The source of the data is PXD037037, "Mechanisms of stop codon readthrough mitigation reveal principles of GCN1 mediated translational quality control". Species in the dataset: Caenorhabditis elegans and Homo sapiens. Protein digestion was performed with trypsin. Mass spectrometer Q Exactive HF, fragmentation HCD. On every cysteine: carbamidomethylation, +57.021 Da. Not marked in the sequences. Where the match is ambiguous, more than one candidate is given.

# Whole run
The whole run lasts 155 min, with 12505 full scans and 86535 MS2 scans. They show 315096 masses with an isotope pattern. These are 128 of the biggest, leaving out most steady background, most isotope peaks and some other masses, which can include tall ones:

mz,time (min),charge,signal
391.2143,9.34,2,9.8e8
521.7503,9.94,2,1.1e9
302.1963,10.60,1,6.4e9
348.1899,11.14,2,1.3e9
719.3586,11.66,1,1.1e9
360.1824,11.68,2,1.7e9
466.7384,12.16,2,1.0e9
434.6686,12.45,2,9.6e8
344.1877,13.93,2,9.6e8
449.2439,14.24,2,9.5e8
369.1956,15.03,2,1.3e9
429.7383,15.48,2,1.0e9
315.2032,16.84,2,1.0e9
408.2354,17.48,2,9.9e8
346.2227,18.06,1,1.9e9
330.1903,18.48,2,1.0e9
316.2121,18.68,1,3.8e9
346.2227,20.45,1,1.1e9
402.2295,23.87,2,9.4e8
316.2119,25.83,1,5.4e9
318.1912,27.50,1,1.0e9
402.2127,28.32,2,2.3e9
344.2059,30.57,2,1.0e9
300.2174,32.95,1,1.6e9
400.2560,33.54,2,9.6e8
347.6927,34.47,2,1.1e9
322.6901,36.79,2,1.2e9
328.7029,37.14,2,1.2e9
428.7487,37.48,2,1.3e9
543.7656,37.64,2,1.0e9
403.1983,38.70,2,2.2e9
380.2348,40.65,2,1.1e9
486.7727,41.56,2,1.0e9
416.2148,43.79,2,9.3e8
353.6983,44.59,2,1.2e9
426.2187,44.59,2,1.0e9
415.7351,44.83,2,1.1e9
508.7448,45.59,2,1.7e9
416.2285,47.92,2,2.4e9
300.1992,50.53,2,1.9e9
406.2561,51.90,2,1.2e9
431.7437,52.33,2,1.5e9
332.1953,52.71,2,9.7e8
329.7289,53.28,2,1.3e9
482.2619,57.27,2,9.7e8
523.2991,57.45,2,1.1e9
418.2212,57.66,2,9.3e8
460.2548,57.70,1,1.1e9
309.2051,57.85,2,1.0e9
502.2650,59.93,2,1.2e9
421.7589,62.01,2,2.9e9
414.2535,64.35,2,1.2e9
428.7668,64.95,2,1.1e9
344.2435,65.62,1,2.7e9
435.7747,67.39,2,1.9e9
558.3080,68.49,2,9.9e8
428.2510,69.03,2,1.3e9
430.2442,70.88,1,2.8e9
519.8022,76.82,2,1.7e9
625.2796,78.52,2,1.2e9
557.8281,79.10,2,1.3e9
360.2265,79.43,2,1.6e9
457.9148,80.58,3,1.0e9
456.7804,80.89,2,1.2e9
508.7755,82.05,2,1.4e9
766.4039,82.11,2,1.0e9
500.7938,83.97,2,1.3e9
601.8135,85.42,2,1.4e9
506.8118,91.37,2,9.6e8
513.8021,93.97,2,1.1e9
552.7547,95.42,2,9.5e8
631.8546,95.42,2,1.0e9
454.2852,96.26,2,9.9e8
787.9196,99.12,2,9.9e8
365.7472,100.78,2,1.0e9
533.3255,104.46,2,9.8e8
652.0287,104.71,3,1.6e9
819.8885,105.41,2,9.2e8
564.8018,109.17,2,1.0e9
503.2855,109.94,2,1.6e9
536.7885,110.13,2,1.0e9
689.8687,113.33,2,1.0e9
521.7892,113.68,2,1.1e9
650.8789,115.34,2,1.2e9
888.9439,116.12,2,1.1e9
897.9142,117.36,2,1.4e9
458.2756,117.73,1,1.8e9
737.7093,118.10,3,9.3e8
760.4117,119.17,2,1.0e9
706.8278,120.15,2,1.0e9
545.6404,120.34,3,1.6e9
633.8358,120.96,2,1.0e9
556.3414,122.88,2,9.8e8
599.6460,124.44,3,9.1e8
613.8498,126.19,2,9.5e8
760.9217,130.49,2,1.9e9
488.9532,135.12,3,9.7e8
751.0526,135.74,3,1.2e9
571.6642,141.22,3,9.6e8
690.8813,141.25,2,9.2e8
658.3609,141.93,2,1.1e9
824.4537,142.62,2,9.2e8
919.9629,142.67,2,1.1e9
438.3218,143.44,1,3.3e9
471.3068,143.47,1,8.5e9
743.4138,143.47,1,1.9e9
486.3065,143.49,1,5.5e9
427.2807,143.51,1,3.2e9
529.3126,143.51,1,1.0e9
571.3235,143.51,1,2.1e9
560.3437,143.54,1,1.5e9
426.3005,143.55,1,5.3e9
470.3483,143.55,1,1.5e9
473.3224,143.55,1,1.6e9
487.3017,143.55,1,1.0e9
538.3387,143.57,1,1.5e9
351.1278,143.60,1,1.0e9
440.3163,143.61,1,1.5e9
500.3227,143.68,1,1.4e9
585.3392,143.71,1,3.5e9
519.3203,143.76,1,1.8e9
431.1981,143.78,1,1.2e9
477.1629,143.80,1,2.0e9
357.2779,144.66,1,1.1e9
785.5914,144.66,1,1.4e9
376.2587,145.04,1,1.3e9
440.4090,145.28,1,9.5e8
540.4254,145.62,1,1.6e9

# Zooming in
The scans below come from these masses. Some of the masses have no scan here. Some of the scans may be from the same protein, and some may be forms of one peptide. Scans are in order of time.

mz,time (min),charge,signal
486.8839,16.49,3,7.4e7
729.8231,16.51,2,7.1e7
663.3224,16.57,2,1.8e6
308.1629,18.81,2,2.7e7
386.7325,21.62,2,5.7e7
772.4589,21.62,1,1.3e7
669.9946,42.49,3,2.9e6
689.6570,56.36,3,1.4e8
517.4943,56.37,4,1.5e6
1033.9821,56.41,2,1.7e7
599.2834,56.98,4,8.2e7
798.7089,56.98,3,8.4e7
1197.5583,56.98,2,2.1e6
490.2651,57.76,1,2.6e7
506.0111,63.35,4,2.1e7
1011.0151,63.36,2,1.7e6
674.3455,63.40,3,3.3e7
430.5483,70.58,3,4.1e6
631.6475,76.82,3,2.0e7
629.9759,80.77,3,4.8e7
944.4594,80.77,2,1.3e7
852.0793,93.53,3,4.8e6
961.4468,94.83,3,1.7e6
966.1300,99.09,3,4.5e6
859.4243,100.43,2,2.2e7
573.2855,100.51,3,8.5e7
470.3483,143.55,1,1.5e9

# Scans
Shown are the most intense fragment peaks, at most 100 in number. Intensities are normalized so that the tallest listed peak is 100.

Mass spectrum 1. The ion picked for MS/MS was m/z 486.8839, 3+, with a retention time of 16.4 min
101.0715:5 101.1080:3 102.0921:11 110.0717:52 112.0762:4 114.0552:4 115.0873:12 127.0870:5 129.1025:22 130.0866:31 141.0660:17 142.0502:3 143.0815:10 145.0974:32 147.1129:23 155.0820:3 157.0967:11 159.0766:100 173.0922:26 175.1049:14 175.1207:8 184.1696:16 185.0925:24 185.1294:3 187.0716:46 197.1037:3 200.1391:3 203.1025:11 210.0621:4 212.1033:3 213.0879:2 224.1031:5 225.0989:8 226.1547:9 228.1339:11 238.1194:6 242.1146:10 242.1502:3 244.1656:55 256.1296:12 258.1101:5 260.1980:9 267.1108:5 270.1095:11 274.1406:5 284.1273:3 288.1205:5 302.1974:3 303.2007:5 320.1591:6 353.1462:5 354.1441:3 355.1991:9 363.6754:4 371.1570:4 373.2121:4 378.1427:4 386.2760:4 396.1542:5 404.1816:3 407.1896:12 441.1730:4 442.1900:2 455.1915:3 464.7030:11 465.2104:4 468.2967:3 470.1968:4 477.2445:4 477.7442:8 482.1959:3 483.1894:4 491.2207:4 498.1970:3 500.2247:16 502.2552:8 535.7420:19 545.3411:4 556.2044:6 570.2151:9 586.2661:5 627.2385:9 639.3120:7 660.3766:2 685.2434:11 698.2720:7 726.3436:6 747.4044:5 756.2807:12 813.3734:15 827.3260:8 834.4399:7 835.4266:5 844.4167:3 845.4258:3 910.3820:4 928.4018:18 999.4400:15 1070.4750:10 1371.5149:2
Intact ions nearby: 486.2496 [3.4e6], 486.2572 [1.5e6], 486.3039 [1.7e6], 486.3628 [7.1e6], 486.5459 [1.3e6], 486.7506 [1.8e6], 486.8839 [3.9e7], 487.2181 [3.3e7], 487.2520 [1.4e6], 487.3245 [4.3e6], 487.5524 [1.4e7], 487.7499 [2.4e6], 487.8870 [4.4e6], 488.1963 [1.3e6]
Best hit: DATTAADSSHEEPK
Confidence: confident, 99%
Assigned peaks:
mz,ion
101.1080,K immonium
110.0717,H immonium
115.0873,int. AA-CO
129.1025,y1-H2O
130.0866,y1-NH3
143.0815,int. AA
145.0974,int. AT-CO
147.1129,y1
155.0820,int. AT-H2O
159.0766,a2
173.0922,int. AT
185.0925,int. TT-H2O
187.0716,b2
197.1037,int. SH-CO
203.1025,int. TT
225.0989,int. SH
226.1547,y2-H2O
244.1656,y2
256.1296,int. ATT-H2O
258.1101,int. AAD
267.1108,int. HE
270.1095,b3-H2O
274.1406,int. ATT
288.1205,b3
320.1591,y5 2+
354.1441,int. SHE
355.1991,y3-H2O
363.6754,y6 2+
371.1570,b4-H2O
373.2121,y3
378.1427,int. HEE-H2O
396.1542,int. HEE
407.1896,y7 2+
441.1730,int. SSHE
442.1900,b5-H2O
464.7030,y8 2+
470.1968,b10-H2O 2+
491.2207,y9-H2O 2+
500.2247,y9 2+
502.2552,y4
535.7420,y10 2+
586.2661,y11 2+
639.3120,y5
726.3436,y6
813.3734,y7
910.3820,y8-H2O
928.4018,y8
999.4400,y9
1070.4750,y10

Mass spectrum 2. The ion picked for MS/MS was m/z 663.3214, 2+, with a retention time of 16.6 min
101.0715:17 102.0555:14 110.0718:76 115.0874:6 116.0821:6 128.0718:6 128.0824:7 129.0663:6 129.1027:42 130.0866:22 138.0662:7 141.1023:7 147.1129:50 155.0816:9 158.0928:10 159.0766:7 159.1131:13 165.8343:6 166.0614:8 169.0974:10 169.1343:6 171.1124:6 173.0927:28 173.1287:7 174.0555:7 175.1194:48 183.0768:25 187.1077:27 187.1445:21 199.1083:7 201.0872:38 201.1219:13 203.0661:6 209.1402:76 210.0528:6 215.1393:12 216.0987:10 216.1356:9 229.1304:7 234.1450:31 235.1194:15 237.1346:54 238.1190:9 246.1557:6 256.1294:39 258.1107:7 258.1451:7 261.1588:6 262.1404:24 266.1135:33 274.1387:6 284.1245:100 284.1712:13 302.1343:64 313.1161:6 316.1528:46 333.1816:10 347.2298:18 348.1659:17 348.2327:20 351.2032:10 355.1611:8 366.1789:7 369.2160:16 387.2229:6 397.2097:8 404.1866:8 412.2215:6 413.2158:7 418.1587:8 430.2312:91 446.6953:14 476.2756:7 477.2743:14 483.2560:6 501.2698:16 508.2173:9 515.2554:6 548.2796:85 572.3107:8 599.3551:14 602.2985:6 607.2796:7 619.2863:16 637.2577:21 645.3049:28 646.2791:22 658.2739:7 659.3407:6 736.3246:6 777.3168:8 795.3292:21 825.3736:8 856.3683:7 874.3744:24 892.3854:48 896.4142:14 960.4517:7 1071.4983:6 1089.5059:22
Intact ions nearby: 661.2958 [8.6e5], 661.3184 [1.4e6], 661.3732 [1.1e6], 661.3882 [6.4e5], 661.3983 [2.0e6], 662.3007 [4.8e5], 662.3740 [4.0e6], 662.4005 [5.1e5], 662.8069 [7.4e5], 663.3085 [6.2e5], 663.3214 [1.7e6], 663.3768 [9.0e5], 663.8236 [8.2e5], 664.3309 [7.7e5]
Best hit: HVEATESAAPADK
Confidence: confident, 99%
Assigned peaks:
mz,ion
102.0555,E immonium
110.0718,H immonium
129.1027,y1-H2O
130.0866,y1-NH3
147.1129,y1
209.1402,a2
237.1346,b2
262.1404,y2
284.1245,int. PAD
302.1343,int. EAT
316.1528,y3-NH3
333.1816,y3
348.1659,b3-H2O
355.1611,int. APAD
366.1789,b3
404.1866,b8-H2O 2+
412.2215,y4-H2O
430.2312,y4
483.2560,y5-H2O
501.2698,y5
572.3107,y6
659.3407,y7
736.3246,b7-H2O
825.3736,b8
896.4142,b9
960.4517,y10
1071.4983,y11-H2O
1089.5059,y11

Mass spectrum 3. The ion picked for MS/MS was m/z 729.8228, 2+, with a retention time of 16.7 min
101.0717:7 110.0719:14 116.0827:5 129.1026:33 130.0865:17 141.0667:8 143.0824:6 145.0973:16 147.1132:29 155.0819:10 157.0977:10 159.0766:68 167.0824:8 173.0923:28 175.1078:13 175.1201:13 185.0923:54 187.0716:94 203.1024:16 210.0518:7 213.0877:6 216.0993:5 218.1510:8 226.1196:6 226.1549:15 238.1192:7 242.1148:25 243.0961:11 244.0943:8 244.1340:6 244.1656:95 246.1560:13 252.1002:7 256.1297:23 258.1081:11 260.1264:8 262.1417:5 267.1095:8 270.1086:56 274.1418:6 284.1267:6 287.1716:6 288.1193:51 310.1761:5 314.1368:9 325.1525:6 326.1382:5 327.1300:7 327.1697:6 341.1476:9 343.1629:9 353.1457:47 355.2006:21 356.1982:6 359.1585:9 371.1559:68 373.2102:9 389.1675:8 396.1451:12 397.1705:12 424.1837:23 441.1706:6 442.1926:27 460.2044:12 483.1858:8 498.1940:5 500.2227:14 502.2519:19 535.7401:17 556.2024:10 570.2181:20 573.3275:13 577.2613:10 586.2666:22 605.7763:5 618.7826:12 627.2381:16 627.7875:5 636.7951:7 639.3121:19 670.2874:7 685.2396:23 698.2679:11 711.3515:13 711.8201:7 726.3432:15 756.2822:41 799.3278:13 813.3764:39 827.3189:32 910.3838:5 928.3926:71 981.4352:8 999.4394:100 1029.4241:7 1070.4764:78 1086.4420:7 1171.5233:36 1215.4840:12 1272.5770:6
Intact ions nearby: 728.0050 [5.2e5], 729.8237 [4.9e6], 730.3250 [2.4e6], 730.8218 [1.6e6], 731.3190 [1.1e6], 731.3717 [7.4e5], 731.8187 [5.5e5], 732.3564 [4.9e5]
Same neutral mass as scan 1, in a different charge state and at about the same time. Recurring here: scan 1's y5, y6, y7, y9, y9 2+, y10, y10 2+ and y11 2+.
Best hit: DATTAADSSHEEPK
Confidence: confident, 99%
Assigned peaks:
mz,ion
110.0719,H immonium
129.1026,y1-H2O
130.0865,y1-NH3
143.0824,int. AA
145.0973,int. AT-CO
147.1132,y1
155.0819,int. AT-H2O
159.0766,a2
173.0923,int. AT
175.1078,int. TT-CO
185.0923,int. TT-H2O
187.0716,b2
203.1024,int. TT
226.1549,y2-H2O
244.1656,y2
256.1297,int. ATT-H2O
258.1081,int. AAD
260.1264,a3
267.1095,int. HE
270.1086,b3-H2O
274.1418,int. ATT
288.1193,b3
355.2006,y3-H2O
359.1585,int. TAAD
371.1559,b4-H2O
373.2102,y3
389.1675,b4
441.1706,int. SSHE
442.1926,b5-H2O
460.2044,b5
483.1858,int. SHEE
500.2227,y9 2+
502.2519,y4
535.7401,y10 2+
577.2613,y11-H2O 2+
586.2666,y11 2+
627.7875,y12-H2O 2+
636.7951,y12 2+
639.3121,y5
726.3432,y6
813.3764,y7
910.3838,y8-H2O
981.4352,y9-H2O
999.4394,y9
1070.4764,y10
1086.4420,b11
1171.5233,y11
1215.4840,b12
1272.5770,y12

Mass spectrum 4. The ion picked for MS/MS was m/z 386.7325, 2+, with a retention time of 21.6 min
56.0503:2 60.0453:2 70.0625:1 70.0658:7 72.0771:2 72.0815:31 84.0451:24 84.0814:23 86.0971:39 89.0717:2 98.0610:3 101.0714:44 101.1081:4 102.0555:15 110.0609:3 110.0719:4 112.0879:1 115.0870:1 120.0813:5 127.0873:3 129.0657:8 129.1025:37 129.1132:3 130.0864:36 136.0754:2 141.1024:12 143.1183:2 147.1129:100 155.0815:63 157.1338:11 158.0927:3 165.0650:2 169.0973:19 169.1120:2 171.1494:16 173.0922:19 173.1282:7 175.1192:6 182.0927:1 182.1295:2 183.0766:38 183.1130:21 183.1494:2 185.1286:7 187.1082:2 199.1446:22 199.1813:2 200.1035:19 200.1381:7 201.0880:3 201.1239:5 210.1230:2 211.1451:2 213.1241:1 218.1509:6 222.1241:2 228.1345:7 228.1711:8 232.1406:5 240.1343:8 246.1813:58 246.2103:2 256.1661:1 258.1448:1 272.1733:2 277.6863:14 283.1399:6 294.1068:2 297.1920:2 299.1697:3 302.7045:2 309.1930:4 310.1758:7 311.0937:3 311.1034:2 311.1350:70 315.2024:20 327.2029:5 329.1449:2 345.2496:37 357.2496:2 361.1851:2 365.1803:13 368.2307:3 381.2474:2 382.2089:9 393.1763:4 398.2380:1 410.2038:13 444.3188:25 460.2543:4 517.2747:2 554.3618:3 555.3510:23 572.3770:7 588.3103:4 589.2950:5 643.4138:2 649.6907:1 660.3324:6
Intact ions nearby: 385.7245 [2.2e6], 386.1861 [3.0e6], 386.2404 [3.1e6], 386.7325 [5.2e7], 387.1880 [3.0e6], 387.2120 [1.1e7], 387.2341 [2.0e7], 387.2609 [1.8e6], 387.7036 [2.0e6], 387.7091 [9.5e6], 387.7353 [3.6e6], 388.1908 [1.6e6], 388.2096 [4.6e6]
Best hit: EAQVVVK
Confidence: fairly confident, 95%
Assigned peaks:
mz,ion
72.0815,V immonium
84.0451,E-H2O immonium
84.0814,K-NH3 immonium
101.0714,Q immonium
101.1081,K immonium
102.0555,a1
129.1025,y1-H2O
130.0864,y1-NH3
147.1129,y1
171.1494,int. VV-CO
173.0922,a2
183.0766,b2-H2O
199.1446,int. VV
200.1035,int. AQ
200.1381,int. QV-CO
201.0880,b2
228.1345,int. QV
228.1711,y2-H2O
246.1813,y2
299.1697,int. AQV
311.1350,b3-H2O
327.2029,int. QVV
329.1449,b3
345.2496,y3
398.2380,int. AQVV
410.2038,b4-H2O
444.3188,y4
555.3510,y5-NH3
572.3770,y5
643.4138,y6

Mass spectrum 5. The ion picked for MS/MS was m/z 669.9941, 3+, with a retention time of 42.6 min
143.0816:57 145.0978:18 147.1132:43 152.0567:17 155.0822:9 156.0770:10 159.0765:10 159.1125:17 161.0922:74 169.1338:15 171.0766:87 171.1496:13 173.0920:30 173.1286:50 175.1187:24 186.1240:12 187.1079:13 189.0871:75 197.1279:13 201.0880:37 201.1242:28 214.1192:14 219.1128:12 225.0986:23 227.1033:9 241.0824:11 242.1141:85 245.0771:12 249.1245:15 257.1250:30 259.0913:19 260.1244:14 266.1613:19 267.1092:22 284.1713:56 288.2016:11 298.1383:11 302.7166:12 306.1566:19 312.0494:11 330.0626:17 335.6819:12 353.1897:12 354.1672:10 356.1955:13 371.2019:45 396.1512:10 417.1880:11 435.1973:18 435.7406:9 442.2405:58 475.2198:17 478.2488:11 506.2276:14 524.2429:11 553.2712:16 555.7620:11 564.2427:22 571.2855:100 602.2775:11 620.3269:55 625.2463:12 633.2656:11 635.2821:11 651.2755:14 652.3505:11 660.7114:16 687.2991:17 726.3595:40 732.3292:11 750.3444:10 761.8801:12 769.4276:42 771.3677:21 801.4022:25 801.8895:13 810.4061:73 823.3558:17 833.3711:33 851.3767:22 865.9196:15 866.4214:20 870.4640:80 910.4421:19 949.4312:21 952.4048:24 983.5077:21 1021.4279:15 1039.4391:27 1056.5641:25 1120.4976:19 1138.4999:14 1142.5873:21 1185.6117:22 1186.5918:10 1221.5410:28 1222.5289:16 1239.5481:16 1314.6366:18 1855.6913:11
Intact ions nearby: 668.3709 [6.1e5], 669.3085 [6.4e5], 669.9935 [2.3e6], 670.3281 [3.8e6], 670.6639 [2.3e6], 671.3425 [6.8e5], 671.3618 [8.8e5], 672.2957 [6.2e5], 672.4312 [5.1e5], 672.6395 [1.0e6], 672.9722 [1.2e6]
Best hit: STAEPAHEESVTVVEASHK
Confidence: confident, 99%
Assigned peaks:
mz,ion
145.0978,int. TA-CO
147.1132,y1
155.0822,int. TA-H2O
159.0765,int. AS
159.1125,int. SV-CO
161.0922,a2
171.0766,b2-H2O
173.0920,int. TA
173.1286,int. VT-CO
187.1079,int. SV
189.0871,b2
201.0880,int. AE
201.1242,int. VT
225.0986,int. SH
227.1033,int. EP
241.0824,int. EE-H2O
242.1141,b3-H2O
259.0913,int. EE
260.1244,b3
266.1613,y2-H2O
267.1092,int. HE
284.1713,y2
298.1383,int. AEP
306.1566,int. PAH
335.6819,y6 2+
353.1897,y3-H2O
371.2019,y3
396.1512,int. HEE
435.1973,int. EPAH
435.7406,y8 2+
442.2405,y4
553.2712,y5-H2O
564.2427,int. PAHEE
571.2855,y5
651.2755,int. PAHEES
652.3505,y6-H2O
726.3595,y13 2+
761.8801,y14 2+
769.4276,y7
801.4022,y15-H2O 2+
801.8895,y15-NH3 2+
810.4061,y15 2+
823.3558,b8
865.9196,y16-H2O 2+
866.4214,y16-NH3 2+
870.4640,y8
910.4421,y17 2+
952.4048,b9
1021.4279,b10-H2O
1039.4391,b10
1056.5641,y10
1120.4976,b11-H2O
1138.4999,b11
1185.6117,y11
1221.5410,b12-H2O
1239.5481,b12
1314.6366,y12

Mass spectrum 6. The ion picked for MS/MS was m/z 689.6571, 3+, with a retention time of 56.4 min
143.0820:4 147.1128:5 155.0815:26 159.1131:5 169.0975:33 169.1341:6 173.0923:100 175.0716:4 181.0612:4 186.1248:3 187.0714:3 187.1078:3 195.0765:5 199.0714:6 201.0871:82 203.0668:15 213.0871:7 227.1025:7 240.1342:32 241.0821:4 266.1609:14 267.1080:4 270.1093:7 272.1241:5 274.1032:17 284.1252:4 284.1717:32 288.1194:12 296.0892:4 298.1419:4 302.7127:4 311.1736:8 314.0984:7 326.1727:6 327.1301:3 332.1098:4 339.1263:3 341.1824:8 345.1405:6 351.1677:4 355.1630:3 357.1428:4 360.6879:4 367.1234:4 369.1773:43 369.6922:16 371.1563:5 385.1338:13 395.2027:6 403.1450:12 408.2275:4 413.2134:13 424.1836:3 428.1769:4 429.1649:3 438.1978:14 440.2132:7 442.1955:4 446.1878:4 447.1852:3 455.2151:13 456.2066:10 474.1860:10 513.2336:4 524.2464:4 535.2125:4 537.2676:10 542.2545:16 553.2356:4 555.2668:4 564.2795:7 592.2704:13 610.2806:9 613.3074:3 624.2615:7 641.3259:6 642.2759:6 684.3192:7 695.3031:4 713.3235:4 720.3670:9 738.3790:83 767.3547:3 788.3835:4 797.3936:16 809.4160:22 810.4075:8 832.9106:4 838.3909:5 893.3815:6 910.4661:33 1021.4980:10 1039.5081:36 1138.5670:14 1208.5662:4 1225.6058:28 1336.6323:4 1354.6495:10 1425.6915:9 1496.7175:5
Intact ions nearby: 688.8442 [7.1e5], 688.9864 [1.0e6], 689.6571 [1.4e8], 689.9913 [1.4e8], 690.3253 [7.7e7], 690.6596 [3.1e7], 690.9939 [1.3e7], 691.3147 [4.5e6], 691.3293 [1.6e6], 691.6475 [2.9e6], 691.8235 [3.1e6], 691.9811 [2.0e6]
Best hit: AESDAPAAESVETAPVEEHK
Confidence: confident, 99%
Assigned peaks:
mz,ion
143.0820,int. AA
147.1128,y1
159.1131,int. SV-CO
169.0975,int. AP
173.0923,a2
175.0716,int. SD-CO
187.0714,int. DA
187.1078,int. SV
201.0871,b2
203.0668,int. SD
240.1342,int. APA
266.1609,y2-H2O
267.1080,int. EH
270.1093,b3-H2O
272.1241,int. AAE
274.1032,int. SDA
284.1252,int. DAP
284.1717,y2
288.1194,b3
311.1736,int. APAA
314.0984,int. ESD-H2O
326.1727,int. PVE
332.1098,int. ESD
355.1630,int. DAPA
360.6879,y6-H2O 2+
369.1773,int. PAAE
369.6922,y6 2+
371.1563,int. SDAP
385.1338,b4-H2O
395.2027,y3-H2O
403.1450,b4
413.2134,y3
446.1878,a5
455.2151,int. PVEE
456.2066,int. PAAES
474.1860,b5
524.2464,y4-H2O
542.2545,y4
592.2704,int. PVEEH
613.3074,y11 2+
624.2615,b7-H2O
641.3259,y5
642.2759,b7
695.3031,b8-H2O
720.3670,y6-H2O
738.3790,y6
788.3835,y15-H2O 2+
797.3936,y15 2+
809.4160,y7
832.9106,y16 2+
910.4661,y8
1021.4980,y9-H2O
1039.5081,y9
1138.5670,y10
1225.6058,y11
1336.6323,y12-H2O
1354.6495,y12
1425.6915,y13
1496.7175,y14

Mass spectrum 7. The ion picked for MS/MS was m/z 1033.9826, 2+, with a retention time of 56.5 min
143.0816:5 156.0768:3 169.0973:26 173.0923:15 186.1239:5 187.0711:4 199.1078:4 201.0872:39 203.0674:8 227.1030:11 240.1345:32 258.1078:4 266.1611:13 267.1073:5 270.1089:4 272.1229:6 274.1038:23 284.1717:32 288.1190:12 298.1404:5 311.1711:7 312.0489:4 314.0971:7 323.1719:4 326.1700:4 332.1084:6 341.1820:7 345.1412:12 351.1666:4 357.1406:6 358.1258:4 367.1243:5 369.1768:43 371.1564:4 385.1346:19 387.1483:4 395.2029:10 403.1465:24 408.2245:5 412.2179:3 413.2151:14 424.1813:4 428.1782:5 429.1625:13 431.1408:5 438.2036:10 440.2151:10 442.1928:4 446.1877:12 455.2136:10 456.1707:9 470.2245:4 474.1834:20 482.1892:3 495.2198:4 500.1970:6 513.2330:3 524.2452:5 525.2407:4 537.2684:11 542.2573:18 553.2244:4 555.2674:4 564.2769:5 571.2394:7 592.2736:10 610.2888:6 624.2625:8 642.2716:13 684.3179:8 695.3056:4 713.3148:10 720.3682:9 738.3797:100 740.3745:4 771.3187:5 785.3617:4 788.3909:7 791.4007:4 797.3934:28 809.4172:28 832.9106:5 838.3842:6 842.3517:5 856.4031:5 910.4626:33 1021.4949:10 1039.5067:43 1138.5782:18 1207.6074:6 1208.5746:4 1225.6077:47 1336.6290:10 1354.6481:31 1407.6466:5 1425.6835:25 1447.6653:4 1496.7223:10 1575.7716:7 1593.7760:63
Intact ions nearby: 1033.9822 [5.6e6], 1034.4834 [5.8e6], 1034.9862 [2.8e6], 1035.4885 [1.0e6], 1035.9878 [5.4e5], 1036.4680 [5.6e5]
The same neutral mass as scan 6, at another charge and at about the same time. Shared peaks include that scan's y9, y10, y11, y12, y13, y14, y15 2+ and y16 2+.
Best hit: AESDAPAAESVETAPVEEHK
Confidence: confident, 99%
Assigned peaks:
mz,ion
143.0816,int. AA
169.0973,int. AP
173.0923,a2
187.0711,int. DA
201.0872,b2
203.0674,int. SD
240.1345,int. APA
266.1611,y2-H2O
267.1073,int. EH
270.1089,b3-H2O
272.1229,int. AAE
274.1038,int. SDA
284.1717,y2
288.1190,b3
311.1711,int. APAA
314.0971,int. ESD-H2O
326.1700,int. PVE
332.1084,int. ESD
369.1768,int. PAAE
371.1564,int. SDAP
385.1346,b4-H2O
395.2029,y3-H2O
403.1465,b4
413.2151,y3
446.1877,a5
455.2136,int. PVEE
456.1707,b5-H2O
474.1834,b5
495.2198,int. VEEH
524.2452,y4-H2O
542.2573,y4
553.2244,b6-H2O
571.2394,b6
592.2736,int. PVEEH
624.2625,b7-H2O
642.2716,b7
695.3056,b8-H2O
713.3148,b8
720.3682,y6-H2O
738.3797,y6
788.3909,y15-H2O 2+
791.4007,y7-H2O
797.3934,y15 2+
809.4172,y7
832.9106,y16 2+
842.3517,b9
910.4626,y8
1021.4949,y9-H2O
1039.5067,y9
1138.5782,y10
1207.6074,y11-H2O
1208.5746,y11-NH3
1225.6077,y11
1336.6290,y12-H2O
1354.6481,y12
1425.6835,y13
1496.7223,y14
1575.7716,y15-H2O
1593.7760,y15

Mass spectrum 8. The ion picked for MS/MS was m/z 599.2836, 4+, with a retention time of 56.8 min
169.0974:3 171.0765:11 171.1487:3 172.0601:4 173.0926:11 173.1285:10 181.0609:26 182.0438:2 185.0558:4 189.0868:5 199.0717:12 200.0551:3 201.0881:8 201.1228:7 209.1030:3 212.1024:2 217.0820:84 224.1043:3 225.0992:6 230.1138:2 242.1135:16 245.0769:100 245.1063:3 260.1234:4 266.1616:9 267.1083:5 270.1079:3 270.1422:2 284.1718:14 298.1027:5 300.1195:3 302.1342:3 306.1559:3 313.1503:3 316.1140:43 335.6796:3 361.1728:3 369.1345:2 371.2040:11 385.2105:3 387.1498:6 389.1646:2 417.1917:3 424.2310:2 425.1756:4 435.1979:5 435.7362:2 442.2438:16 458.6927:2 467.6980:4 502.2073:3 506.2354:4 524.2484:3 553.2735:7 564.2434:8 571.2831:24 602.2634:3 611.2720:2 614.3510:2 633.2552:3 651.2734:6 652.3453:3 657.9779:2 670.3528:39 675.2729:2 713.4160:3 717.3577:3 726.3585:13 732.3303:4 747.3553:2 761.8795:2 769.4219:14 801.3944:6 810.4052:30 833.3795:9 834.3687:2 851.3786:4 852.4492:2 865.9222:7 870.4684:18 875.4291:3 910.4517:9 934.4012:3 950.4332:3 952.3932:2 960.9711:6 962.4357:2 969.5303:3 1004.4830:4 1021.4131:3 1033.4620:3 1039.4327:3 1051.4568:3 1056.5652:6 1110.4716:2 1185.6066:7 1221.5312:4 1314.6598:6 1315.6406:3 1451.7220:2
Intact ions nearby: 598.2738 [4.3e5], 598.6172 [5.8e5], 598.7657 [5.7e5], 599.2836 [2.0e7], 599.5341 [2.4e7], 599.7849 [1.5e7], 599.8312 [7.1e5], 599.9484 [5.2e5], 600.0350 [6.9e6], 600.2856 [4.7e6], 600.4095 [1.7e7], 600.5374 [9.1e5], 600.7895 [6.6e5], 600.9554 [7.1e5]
Compared with scan 5, the neutral mass is about 386.14 Da heavier. The peaks in common include that scan's y8 2+, y10, y11, y12, y13 2+, y14 2+, y15 2+ and y17 2+.
Best hit: DEAASTAEPAHEESVTVVEASHK
Confidence: confident, 99%
Assigned peaks:
mz,ion
169.0974,int. PA
171.0765,int. ST-H2O
173.0926,int. TA
173.1285,int. VT-CO
189.0868,int. ST
201.0881,int. EA
201.1228,int. VT
209.1030,int. AH
212.1024,int. AAS-H2O
217.0820,a2
225.0992,int. SH
230.1138,int. AAS
242.1135,int. AST-H2O
245.0769,b2
260.1234,int. AST
266.1616,y2-H2O
267.1083,int. HE
284.1718,y2
298.1027,b3-H2O
302.1342,int. TAE
306.1559,int. PAH
316.1140,b3
335.6796,y6 2+
369.1345,b4-H2O
371.2040,y3
385.2105,y7 2+
387.1498,b4
389.1646,int. STAE
424.2310,y4-H2O
425.1756,int. EASH
435.1979,int. EPAH
435.7362,y8 2+
442.2438,y4
553.2735,y5-H2O
564.2434,int. PAHEE
571.2831,y5
651.2734,int. PAHEES
652.3453,y6-H2O
670.3528,y6
717.3577,y21 3+
726.3585,y13 2+
761.8795,y14 2+
769.4219,y7
801.3944,y15-H2O 2+
810.4052,y15 2+
852.4492,y8-H2O
865.9222,y16-H2O 2+
870.4684,y8
910.4517,y17 2+
960.9711,y18 2+
969.5303,y9
1004.4830,y19 2+
1056.5652,y10
1185.6066,y11
1314.6598,y12
1451.7220,y13

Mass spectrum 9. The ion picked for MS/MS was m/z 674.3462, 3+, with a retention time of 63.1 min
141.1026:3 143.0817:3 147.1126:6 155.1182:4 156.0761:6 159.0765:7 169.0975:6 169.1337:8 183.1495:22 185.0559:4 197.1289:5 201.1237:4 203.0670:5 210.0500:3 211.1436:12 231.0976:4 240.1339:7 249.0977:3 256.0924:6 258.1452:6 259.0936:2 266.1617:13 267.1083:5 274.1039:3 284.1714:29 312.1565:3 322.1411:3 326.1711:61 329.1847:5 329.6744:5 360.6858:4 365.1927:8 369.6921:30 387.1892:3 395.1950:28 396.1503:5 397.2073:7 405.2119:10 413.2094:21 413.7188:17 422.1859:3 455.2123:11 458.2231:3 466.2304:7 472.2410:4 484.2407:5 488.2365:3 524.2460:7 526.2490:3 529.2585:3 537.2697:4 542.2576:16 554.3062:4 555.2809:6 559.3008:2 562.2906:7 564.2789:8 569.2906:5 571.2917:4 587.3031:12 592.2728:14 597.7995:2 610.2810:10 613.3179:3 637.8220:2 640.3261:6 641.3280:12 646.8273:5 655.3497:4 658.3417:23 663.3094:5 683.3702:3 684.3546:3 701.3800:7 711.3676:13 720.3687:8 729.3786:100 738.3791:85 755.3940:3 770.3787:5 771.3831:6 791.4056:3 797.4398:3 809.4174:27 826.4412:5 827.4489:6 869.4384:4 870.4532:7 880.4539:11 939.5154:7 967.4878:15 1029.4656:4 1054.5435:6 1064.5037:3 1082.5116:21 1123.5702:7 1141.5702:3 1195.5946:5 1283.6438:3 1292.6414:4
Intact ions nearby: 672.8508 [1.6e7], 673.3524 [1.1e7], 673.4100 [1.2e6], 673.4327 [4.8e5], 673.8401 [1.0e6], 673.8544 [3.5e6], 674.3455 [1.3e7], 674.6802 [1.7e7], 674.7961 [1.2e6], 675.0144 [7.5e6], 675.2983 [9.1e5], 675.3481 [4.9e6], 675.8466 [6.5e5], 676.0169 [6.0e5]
Best hit: KEETVAAPLDSAAPVEEHK
Confidence: confident, 99%
Assigned peaks:
mz,ion
141.1026,int. AP-CO
143.0817,int. AA
147.1126,y1
159.0765,int. SA
169.0975,int. AP
169.1337,int. PV-CO
183.1495,int. PL-CO
185.0559,int. DS-H2O
197.1289,int. PV
201.1237,int. TV
203.0670,int. DS
211.1436,int. PL
231.0976,int. ET
240.1339,b2-H2O
249.0977,int. EH-H2O
256.0924,int. DSA-H2O
258.1452,b2
259.0936,int. EE
266.1617,y2-H2O
267.1083,int. EH
274.1039,int. DSA
284.1714,y2
326.1711,int. PLD
329.6744,b6 2+
360.6858,y6-H2O 2+
365.1927,b7 2+
369.6921,y6 2+
387.1892,b3
396.1503,int. EEH
397.2073,int. APLD
405.2119,y7 2+
413.2094,y3
413.7188,b8 2+
455.2123,int. PVEE
484.2407,y9 2+
488.2365,b4
524.2460,y4-H2O
542.2576,y4
555.2809,int. PLDSAA
562.2906,b11-H2O 2+
569.2906,b5-H2O
571.2917,b11 2+
587.3031,b5
592.2728,int. PVEEH
597.7995,b12-H2O 2+
637.8220,y12-H2O 2+
640.3261,b6-H2O
641.3280,y5
646.8273,y12 2+
658.3417,b6
701.3800,a7
711.3676,b7-H2O
720.3687,y6-H2O
729.3786,b7
738.3791,y6
791.4056,y7-H2O
809.4174,y7
869.4384,b17 2+
880.4539,y8
939.5154,b9
967.4878,y9
1054.5435,b10
1064.5037,y10-H2O
1082.5116,y10
1123.5702,b11-H2O
1141.5702,b11
1195.5946,y11
1283.6438,b13
1292.6414,y12

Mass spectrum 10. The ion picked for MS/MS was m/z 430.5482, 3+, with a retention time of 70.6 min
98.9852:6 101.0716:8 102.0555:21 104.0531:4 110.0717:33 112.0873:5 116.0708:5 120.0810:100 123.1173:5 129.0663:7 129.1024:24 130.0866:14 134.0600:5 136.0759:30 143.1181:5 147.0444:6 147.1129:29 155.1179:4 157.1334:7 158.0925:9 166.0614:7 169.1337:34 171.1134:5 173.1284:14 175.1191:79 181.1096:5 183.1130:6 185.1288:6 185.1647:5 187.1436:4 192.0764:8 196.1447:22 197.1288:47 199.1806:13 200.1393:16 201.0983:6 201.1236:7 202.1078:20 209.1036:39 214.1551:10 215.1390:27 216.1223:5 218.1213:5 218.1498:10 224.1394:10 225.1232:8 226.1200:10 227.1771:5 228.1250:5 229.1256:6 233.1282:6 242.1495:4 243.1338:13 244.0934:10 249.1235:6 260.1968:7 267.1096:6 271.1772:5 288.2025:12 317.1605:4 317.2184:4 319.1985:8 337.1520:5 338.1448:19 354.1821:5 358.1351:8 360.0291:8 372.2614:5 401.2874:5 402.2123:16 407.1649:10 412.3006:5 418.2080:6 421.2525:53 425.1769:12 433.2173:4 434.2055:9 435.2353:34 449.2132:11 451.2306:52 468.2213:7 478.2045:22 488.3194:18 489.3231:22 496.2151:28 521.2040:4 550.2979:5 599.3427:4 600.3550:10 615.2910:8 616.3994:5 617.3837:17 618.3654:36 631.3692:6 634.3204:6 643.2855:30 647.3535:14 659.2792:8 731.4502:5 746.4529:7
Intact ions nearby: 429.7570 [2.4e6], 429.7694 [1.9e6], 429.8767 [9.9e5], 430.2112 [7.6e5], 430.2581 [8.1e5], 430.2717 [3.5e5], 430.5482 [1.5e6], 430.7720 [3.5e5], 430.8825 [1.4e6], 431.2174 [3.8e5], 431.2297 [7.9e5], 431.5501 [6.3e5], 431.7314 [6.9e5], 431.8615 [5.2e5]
Best hit: AHESAFPVP(ox)YR
Confidence: tentative, 60%
Assigned peaks:
mz,ion
102.0555,E immonium
110.0717,H immonium
112.0873,R-NH3 immonium
120.0810,F immonium
136.0759,Y immonium
158.0925,y1-NH3
175.1191,y1
181.1096,a2
209.1036,b2
226.1200,y3 2+
338.1448,b3
407.1649,b4-H2O
425.1769,b4
433.2173,y3-H2O
434.2055,y3-NH3
451.2306,y3
468.2213,a5
478.2045,b5-H2O
496.2151,b5
550.2979,y4
615.2910,a6
643.2855,b6
647.3535,y5

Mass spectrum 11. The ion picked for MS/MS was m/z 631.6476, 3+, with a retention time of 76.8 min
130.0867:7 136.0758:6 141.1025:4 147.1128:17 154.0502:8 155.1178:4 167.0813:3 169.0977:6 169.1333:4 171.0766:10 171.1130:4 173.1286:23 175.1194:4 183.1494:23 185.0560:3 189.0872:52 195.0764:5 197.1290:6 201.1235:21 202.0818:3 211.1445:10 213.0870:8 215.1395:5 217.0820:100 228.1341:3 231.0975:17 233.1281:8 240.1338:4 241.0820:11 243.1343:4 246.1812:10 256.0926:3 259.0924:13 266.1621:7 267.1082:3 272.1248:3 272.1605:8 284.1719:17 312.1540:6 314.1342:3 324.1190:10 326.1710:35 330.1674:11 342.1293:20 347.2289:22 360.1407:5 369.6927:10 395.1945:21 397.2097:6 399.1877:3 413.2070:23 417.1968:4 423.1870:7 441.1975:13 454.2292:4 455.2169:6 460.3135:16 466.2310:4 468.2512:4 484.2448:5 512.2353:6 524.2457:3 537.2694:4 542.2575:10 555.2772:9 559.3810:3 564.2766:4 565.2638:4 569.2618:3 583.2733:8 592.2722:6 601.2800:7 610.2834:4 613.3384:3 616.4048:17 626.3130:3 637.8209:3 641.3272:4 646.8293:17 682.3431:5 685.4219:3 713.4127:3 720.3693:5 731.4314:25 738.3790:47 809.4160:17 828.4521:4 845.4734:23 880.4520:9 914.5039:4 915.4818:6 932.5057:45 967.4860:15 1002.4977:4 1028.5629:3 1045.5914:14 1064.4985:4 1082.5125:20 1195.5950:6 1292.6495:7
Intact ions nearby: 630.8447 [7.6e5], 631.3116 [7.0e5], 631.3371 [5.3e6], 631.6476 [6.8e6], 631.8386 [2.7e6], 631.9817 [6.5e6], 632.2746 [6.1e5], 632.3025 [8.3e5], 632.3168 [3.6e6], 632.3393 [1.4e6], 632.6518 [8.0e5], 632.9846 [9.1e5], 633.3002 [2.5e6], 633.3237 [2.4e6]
Compared with scan 9, the neutral mass is about 128.10 Da lighter. Recurring here: scan 9's y7, y8, y9, y9 2+, y10, y11, y12 and y12 2+. Moved by the same mass: scan 9's b3 to 259.0924 (b2 here), b4 to 360.1407 (b3 here), b7 to 601.2800 (b6 here).
Best hit: EETVAAPLDSAAPVEEHK
Confidence: confident, 99%
Assigned peaks:
mz,ion
130.0867,y1-NH3
147.1128,y1
231.0975,a2
240.1338,int. AAP
241.0820,b2-H2O
259.0924,b2
266.1621,y2-H2O
272.1605,int. TVA
284.1719,y2
312.1540,int. ETV-H2O
326.1710,int. PLD
330.1674,int. ETV
342.1293,b3-H2O
360.1407,b3
369.6927,y6 2+
397.2097,int. APLD
441.1975,b4-H2O
455.2169,int. PVEE
484.2448,y9 2+
512.2353,b5-H2O
524.2457,y4-H2O
542.2575,y4
555.2772,int. PLDSAA
583.2733,b6-H2O
592.2722,int. PVEEH
601.2800,b6
637.8209,y12-H2O 2+
641.3272,y5
646.8293,y12 2+
682.3431,y13 2+
720.3693,y6-H2O
738.3790,y6
809.4160,y7
880.4520,y8
967.4860,y9
1064.4985,y10-H2O
1082.5125,y10
1195.5950,y11
1292.6495,y12

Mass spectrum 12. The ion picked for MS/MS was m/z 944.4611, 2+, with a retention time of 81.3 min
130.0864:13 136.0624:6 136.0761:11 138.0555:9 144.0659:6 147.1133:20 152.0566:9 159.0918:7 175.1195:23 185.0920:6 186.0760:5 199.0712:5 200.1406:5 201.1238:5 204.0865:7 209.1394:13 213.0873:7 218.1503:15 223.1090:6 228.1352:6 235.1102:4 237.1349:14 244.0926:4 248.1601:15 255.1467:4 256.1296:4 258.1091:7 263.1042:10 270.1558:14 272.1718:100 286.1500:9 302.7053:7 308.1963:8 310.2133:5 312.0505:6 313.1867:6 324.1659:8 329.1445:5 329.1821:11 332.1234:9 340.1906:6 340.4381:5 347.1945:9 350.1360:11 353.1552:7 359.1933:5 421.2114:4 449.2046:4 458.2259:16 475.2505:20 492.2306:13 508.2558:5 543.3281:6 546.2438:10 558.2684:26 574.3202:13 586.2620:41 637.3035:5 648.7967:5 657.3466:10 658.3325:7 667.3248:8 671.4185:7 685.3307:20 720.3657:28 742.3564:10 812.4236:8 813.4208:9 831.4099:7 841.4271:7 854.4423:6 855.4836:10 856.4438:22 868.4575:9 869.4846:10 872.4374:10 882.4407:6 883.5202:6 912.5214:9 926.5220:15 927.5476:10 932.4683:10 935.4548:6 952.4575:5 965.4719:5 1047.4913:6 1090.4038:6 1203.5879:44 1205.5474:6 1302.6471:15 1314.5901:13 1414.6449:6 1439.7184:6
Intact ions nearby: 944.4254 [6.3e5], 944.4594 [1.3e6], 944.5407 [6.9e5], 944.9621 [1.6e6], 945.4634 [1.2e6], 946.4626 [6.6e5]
Best hit: FDSVHVGVDGETAVQEAK
Confidence: confident, 99%
Assigned peaks:
mz,ion
130.0864,y1-NH3
147.1133,y1
200.1406,y2-H2O
201.1238,y2-NH3
218.1503,y2
235.1102,a2
263.1042,b2
324.1659,int. SVH
329.1445,int. QEA
329.1821,y3-H2O
332.1234,b3-H2O
347.1945,y3
350.1360,b3
421.2114,a4
449.2046,b4
458.2259,y4-NH3
475.2505,y4
558.2684,a5
574.3202,y5
586.2620,b5
648.7967,b13-H2O 2+
667.3248,b6-H2O
685.3307,b6
720.3657,y14 2+
742.3564,b7
813.4208,y16 2+
841.4271,b8
932.4683,y9
935.4548,parent-H2O 2+
1047.4913,y10
1203.5879,y12
1302.6471,y13
1314.5901,b13
1439.7184,y14

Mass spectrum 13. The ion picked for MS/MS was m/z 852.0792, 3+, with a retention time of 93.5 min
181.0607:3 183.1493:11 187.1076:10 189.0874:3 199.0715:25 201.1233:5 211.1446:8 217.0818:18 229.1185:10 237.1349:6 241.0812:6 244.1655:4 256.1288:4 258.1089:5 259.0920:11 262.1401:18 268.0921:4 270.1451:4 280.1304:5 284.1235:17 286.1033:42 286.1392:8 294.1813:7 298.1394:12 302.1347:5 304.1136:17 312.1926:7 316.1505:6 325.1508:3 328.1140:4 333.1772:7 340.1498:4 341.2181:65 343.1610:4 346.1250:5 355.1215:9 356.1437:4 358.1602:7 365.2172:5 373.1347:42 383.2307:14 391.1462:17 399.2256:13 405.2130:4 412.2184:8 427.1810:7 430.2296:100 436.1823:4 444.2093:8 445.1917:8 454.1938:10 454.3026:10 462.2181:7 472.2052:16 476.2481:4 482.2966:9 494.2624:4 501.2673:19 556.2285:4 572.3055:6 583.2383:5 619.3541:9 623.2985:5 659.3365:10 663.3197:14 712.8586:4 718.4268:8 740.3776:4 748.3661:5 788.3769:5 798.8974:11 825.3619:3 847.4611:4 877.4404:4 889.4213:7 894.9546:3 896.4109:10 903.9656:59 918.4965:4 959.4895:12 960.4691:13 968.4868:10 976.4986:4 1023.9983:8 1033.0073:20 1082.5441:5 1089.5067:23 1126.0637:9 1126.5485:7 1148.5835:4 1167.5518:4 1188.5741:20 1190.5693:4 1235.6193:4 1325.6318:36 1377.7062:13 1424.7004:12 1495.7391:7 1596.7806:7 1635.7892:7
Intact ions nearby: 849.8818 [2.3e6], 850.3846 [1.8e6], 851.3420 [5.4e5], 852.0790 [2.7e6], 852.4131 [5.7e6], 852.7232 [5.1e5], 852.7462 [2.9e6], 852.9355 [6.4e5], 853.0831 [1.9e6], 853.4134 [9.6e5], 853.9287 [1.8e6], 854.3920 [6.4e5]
Relative to scan 2, the neutral mass is about 1228.59 Da heavier. Recurring here: scan 2's y2, y3, y4, y5, y6, y7, y10 and y11.
Best hit: SSESVEEPITAVHVEATESAAPADK
Confidence: confident, 99%
Assigned peaks:
mz,ion
183.1493,int. PI-CO
187.1076,int. SV
189.0874,int. SE-CO
199.0715,int. SE-H2O
201.1233,int. VE-CO
211.1446,int. PI
217.0818,int. SE
229.1185,int. VE
237.1349,int. VH
241.0812,int. EE-H2O
259.0920,int. EE
262.1401,y2
284.1235,int. PAD
286.1033,b3-H2O
294.1813,int. PIT-H2O
302.1347,int. EAT
304.1136,b3
312.1926,int. PIT
316.1505,y3-NH3
333.1772,y3
340.1498,int. VEE-H2O
356.1437,int. EEP
358.1602,int. VEE
373.1347,b4-H2O
383.2307,int. PITA
391.1462,b4
412.2184,y4-H2O
430.2296,y4
445.1917,int. ESVE
472.2052,b5-H2O
482.2966,int. PITAV
501.2673,y5
572.3055,y6
619.3541,int. PITAVH
659.3365,y7
663.3197,y13 2+
712.8586,y14 2+
748.3661,y15 2+
788.3769,y8
798.8974,y16 2+
889.4213,y9
894.9546,y18-H2O 2+
903.9656,y18 2+
959.4895,y19-H2O 2+
960.4691,y10
968.4868,y19 2+
1023.9983,y20-H2O 2+
1033.0073,y20 2+
1082.5441,y21 2+
1089.5067,y11
1126.0637,y22 2+
1188.5741,y12
1190.5693,y23 2+
1325.6318,y13
1424.7004,y14
1495.7391,y15
1596.7806,y16

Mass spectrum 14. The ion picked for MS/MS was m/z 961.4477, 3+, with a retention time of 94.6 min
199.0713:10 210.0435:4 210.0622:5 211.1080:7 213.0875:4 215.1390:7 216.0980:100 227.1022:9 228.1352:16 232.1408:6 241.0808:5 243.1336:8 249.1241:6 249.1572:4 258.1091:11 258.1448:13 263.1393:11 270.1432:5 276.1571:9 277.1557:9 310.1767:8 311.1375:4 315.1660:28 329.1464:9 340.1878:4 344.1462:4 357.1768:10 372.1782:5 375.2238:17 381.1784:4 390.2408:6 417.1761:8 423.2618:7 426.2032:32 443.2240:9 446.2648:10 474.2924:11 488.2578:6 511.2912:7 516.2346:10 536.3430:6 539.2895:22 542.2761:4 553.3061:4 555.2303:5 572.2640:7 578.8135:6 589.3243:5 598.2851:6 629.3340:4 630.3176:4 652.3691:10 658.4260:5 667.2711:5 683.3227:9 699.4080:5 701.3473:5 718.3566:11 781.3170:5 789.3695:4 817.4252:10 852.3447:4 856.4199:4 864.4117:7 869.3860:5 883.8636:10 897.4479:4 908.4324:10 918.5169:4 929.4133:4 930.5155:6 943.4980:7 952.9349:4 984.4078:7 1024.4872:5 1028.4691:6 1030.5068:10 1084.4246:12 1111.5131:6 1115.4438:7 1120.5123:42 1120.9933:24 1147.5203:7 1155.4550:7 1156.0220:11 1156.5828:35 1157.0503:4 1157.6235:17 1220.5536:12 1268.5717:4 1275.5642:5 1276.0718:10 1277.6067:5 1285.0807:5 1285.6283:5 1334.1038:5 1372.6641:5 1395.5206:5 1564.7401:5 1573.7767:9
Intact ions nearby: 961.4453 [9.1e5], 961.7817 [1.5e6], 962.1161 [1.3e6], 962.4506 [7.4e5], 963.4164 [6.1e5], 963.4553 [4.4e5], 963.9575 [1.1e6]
Best hit: SQVQEAPSSEEHNSSEPEIVEDVVEK
Confidence: confident, 99%
Assigned peaks:
mz,ion
199.0713,b2-NH3
215.1390,int. EI-CO
216.0980,b2
227.1022,int. EP
228.1352,int. QV
243.1336,int. EI
258.1091,int. QE
258.1448,y2-H2O
276.1571,y2
311.1375,int. QEA-H2O
315.1660,b3
329.1464,int. QEA
340.1878,int. PEI
344.1462,int. VED
357.1768,int. VQE
375.2238,y3
426.2032,b4-NH3
443.2240,b4
474.2924,y4
555.2303,b5-NH3
572.2640,b5
578.8135,y10 2+
589.3243,y5
667.2711,int. PSSEEH
683.3227,int. PEIVED
701.3473,y6-NH3
718.3566,y6
817.4252,y7
930.5155,y8
1028.4691,y18 2+
1111.5131,y20-H2O 2+
1120.5123,y20 2+
1147.5203,b21 2+
1156.0220,y21 2+
1220.5536,y22 2+
1275.5642,y23-H2O 2+
1276.0718,y23-NH3 2+
1285.6283,y11
1334.1038,y24 2+
1372.6641,y12
1573.7767,y14

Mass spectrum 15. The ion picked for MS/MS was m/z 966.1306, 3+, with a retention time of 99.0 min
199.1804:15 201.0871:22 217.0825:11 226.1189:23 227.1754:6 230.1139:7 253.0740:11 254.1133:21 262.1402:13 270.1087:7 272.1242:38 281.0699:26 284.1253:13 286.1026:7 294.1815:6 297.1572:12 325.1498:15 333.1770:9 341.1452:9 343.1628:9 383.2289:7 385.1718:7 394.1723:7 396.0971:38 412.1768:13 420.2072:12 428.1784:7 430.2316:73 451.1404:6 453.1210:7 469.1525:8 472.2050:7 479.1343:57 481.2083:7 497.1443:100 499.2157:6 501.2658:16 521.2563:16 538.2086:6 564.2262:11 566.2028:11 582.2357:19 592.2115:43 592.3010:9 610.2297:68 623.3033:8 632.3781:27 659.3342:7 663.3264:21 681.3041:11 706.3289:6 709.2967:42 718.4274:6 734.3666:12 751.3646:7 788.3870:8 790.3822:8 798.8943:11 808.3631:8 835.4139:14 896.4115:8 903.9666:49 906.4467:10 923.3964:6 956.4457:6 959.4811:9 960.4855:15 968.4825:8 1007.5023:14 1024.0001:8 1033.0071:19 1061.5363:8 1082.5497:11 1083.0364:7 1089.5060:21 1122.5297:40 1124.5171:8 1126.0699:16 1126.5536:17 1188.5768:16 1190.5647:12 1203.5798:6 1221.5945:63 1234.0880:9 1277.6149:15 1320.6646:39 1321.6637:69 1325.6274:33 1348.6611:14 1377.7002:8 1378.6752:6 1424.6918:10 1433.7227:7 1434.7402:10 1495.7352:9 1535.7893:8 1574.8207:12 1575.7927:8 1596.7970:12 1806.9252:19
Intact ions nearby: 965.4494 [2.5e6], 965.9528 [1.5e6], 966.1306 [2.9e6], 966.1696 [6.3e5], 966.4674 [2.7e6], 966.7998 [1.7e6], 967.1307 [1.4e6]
Against scan 13, the neutral mass is about 342.15 Da heavier. The peaks in common include scan 13's y16, y16 2+, y18 2+, y19 2+, y20 2+, y21 2+, y22 2+ and y23 2+.
Best hit: EAAASSESVEEPITAVHVEATESAAPADK
Confidence: confident, 99%
Assigned peaks:
mz,ion
201.0871,b2
230.1139,int. AAS
254.1133,b3-H2O
262.1402,y2
272.1242,b3
284.1253,int. PAD
325.1498,b4-H2O
333.1770,y3
343.1628,b4
383.2289,int. PITA
412.1768,b5-H2O
430.2316,y4
499.2157,b6-H2O
501.2658,y5
659.3342,y7
663.3264,y13 2+
788.3870,y8
790.3822,y16-NH3 2+
798.8943,y16 2+
903.9666,y18 2+
959.4811,y19-H2O 2+
968.4825,y19 2+
1024.0001,y20-H2O 2+
1033.0071,y20 2+
1082.5497,y21 2+
1089.5060,y11
1126.0699,y22 2+
1188.5768,y12
1190.5647,y23 2+
1234.0880,b25 2+
1277.6149,y25 2+
1325.6274,y13
1348.6611,y27 2+
1424.6918,y14
1495.7352,y15
1596.7970,y16
1806.9252,y18

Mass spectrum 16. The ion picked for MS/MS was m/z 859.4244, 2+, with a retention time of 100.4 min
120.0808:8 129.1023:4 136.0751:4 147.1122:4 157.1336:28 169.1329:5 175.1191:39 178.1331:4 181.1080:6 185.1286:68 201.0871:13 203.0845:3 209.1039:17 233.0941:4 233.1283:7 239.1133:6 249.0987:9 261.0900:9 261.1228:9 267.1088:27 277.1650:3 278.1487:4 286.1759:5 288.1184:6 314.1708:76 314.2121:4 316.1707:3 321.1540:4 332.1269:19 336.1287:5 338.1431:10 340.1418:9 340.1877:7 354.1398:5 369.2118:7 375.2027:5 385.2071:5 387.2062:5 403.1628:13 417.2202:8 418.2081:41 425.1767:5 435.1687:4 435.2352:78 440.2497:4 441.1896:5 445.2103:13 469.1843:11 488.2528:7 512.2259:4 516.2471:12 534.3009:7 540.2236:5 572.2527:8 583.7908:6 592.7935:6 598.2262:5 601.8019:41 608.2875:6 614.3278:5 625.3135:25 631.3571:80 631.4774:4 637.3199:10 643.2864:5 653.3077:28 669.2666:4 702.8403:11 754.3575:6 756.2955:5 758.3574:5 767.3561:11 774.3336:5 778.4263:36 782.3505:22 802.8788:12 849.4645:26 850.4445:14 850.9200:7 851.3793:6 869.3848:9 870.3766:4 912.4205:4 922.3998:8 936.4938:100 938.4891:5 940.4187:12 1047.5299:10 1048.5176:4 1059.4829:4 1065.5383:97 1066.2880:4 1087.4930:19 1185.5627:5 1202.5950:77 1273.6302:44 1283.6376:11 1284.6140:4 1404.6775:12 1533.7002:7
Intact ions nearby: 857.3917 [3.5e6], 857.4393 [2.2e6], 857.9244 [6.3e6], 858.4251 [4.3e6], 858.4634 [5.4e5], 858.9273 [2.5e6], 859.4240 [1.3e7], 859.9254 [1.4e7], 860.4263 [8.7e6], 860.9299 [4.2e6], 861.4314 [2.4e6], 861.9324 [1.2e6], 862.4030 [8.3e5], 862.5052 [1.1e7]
Best hit: LAEMAHESAFPVPYR
Confidence: confident, 99%
Assigned peaks:
mz,ion
120.0808,F immonium
136.0751,Y immonium
157.1336,a2
175.1191,y1
181.1080,int. AH-CO
185.1286,b2
201.0871,int. AE
203.0845,int. MA
209.1039,int. AH
233.0941,int. EM-CO
233.1283,int. PY-CO
239.1133,int. HE-CO
249.0987,int. HE-H2O
261.0900,int. EM
261.1228,int. PY
267.1088,int. HE
286.1759,a3
288.1184,int. ESA
314.1708,b3
321.1540,y2-NH3
332.1269,int. AEM
336.1287,int. HES-H2O
338.1431,int. AHE
340.1418,int. MAH
354.1398,int. HES
403.1628,int. AEMA
417.2202,a4
418.2081,y3-NH3
425.1767,int. AHES
435.2352,y3
445.2103,b4
469.1843,int. EMAH
488.2528,a5
516.2471,b5
534.3009,y4
592.7935,y10-H2O 2+
601.8019,y10 2+
614.3278,y5-NH3
625.3135,a6
631.3571,y5
637.3199,y11 2+
653.3077,b6
702.8403,y12 2+
754.3575,a7
758.3574,y13-H2O 2+
767.3561,y13 2+
778.4263,y6
782.3505,b7
802.8788,y14 2+
849.4645,y7
851.3793,b8-H2O
869.3848,b8
912.4205,a9
936.4938,y8
940.4187,b9
1047.5299,y9-H2O
1048.5176,y9-NH3
1065.5383,y9
1087.4930,b10
1185.5627,y10-NH3
1202.5950,y10
1273.6302,y11
1404.6775,y12

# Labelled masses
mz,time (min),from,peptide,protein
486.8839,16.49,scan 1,DATTAADSSHEEPK,lec-2
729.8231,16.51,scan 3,DATTAADSSHEEPK,lec-2
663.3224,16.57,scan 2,HVEATESAAPADK,lec-2
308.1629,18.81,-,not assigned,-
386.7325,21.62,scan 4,EAQVVVK,lec-2
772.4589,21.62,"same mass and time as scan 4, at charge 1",EAQVVVK,lec-2
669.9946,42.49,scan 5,STAEPAHEESVTVVEASHK,lec-2
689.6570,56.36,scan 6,AESDAPAAESVETAPVEEHK,lec-2
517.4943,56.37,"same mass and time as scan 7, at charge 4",AESDAPAAESVETAPVEEHK,lec-2
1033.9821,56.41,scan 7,AESDAPAAESVETAPVEEHK,lec-2
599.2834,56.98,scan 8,DEAASTAEPAHEESVTVVEASHK,lec-2
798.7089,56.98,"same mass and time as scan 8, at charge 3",DEAASTAEPAHEESVTVVEASHK,lec-2
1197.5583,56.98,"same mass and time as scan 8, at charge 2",DEAASTAEPAHEESVTVVEASHK,lec-2
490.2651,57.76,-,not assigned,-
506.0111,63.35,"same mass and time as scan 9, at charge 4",KEETVAAPLDSAAPVEEHK,lec-2
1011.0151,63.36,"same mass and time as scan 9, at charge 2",KEETVAAPLDSAAPVEEHK,lec-2
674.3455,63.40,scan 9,KEETVAAPLDSAAPVEEHK,lec-2
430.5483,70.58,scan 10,AHESAFPVP(ox)YR (uncertain),"lec-2, if the peptide is right"
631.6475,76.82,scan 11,EETVAAPLDSAAPVEEHK,lec-2
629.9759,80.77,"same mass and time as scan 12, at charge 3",FDSVHVGVDGETAVQEAK,lec-2
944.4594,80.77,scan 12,FDSVHVGVDGETAVQEAK,lec-2
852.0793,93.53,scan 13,SSESVEEPITAVHVEATESAAPADK,lec-2
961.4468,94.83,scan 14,SQVQEAPSSEEHNSSEPEIVEDVVEK,lec-2
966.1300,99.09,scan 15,EAAASSESVEEPITAVHVEATESAAPADK,lec-2
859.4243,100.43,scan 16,LAEMAHESAFPVPYR,lec-2
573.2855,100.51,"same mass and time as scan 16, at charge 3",LAEMAHESAFPVPYR,lec-2
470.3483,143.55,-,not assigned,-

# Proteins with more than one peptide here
- Scans 1, 2, 3, 4, 5, 6, 7, 8, 9, 11, 12, 13, 14, 15 and 16: 13 peptides of 32 kDa GBP (lec-2, Q20684). These scans cover residues 95-112, 117-123, 149-167, 440-468, 637-670, 771-793, 916-941 and 965-979 of its 1245 residues. Scan 10 may belong here too.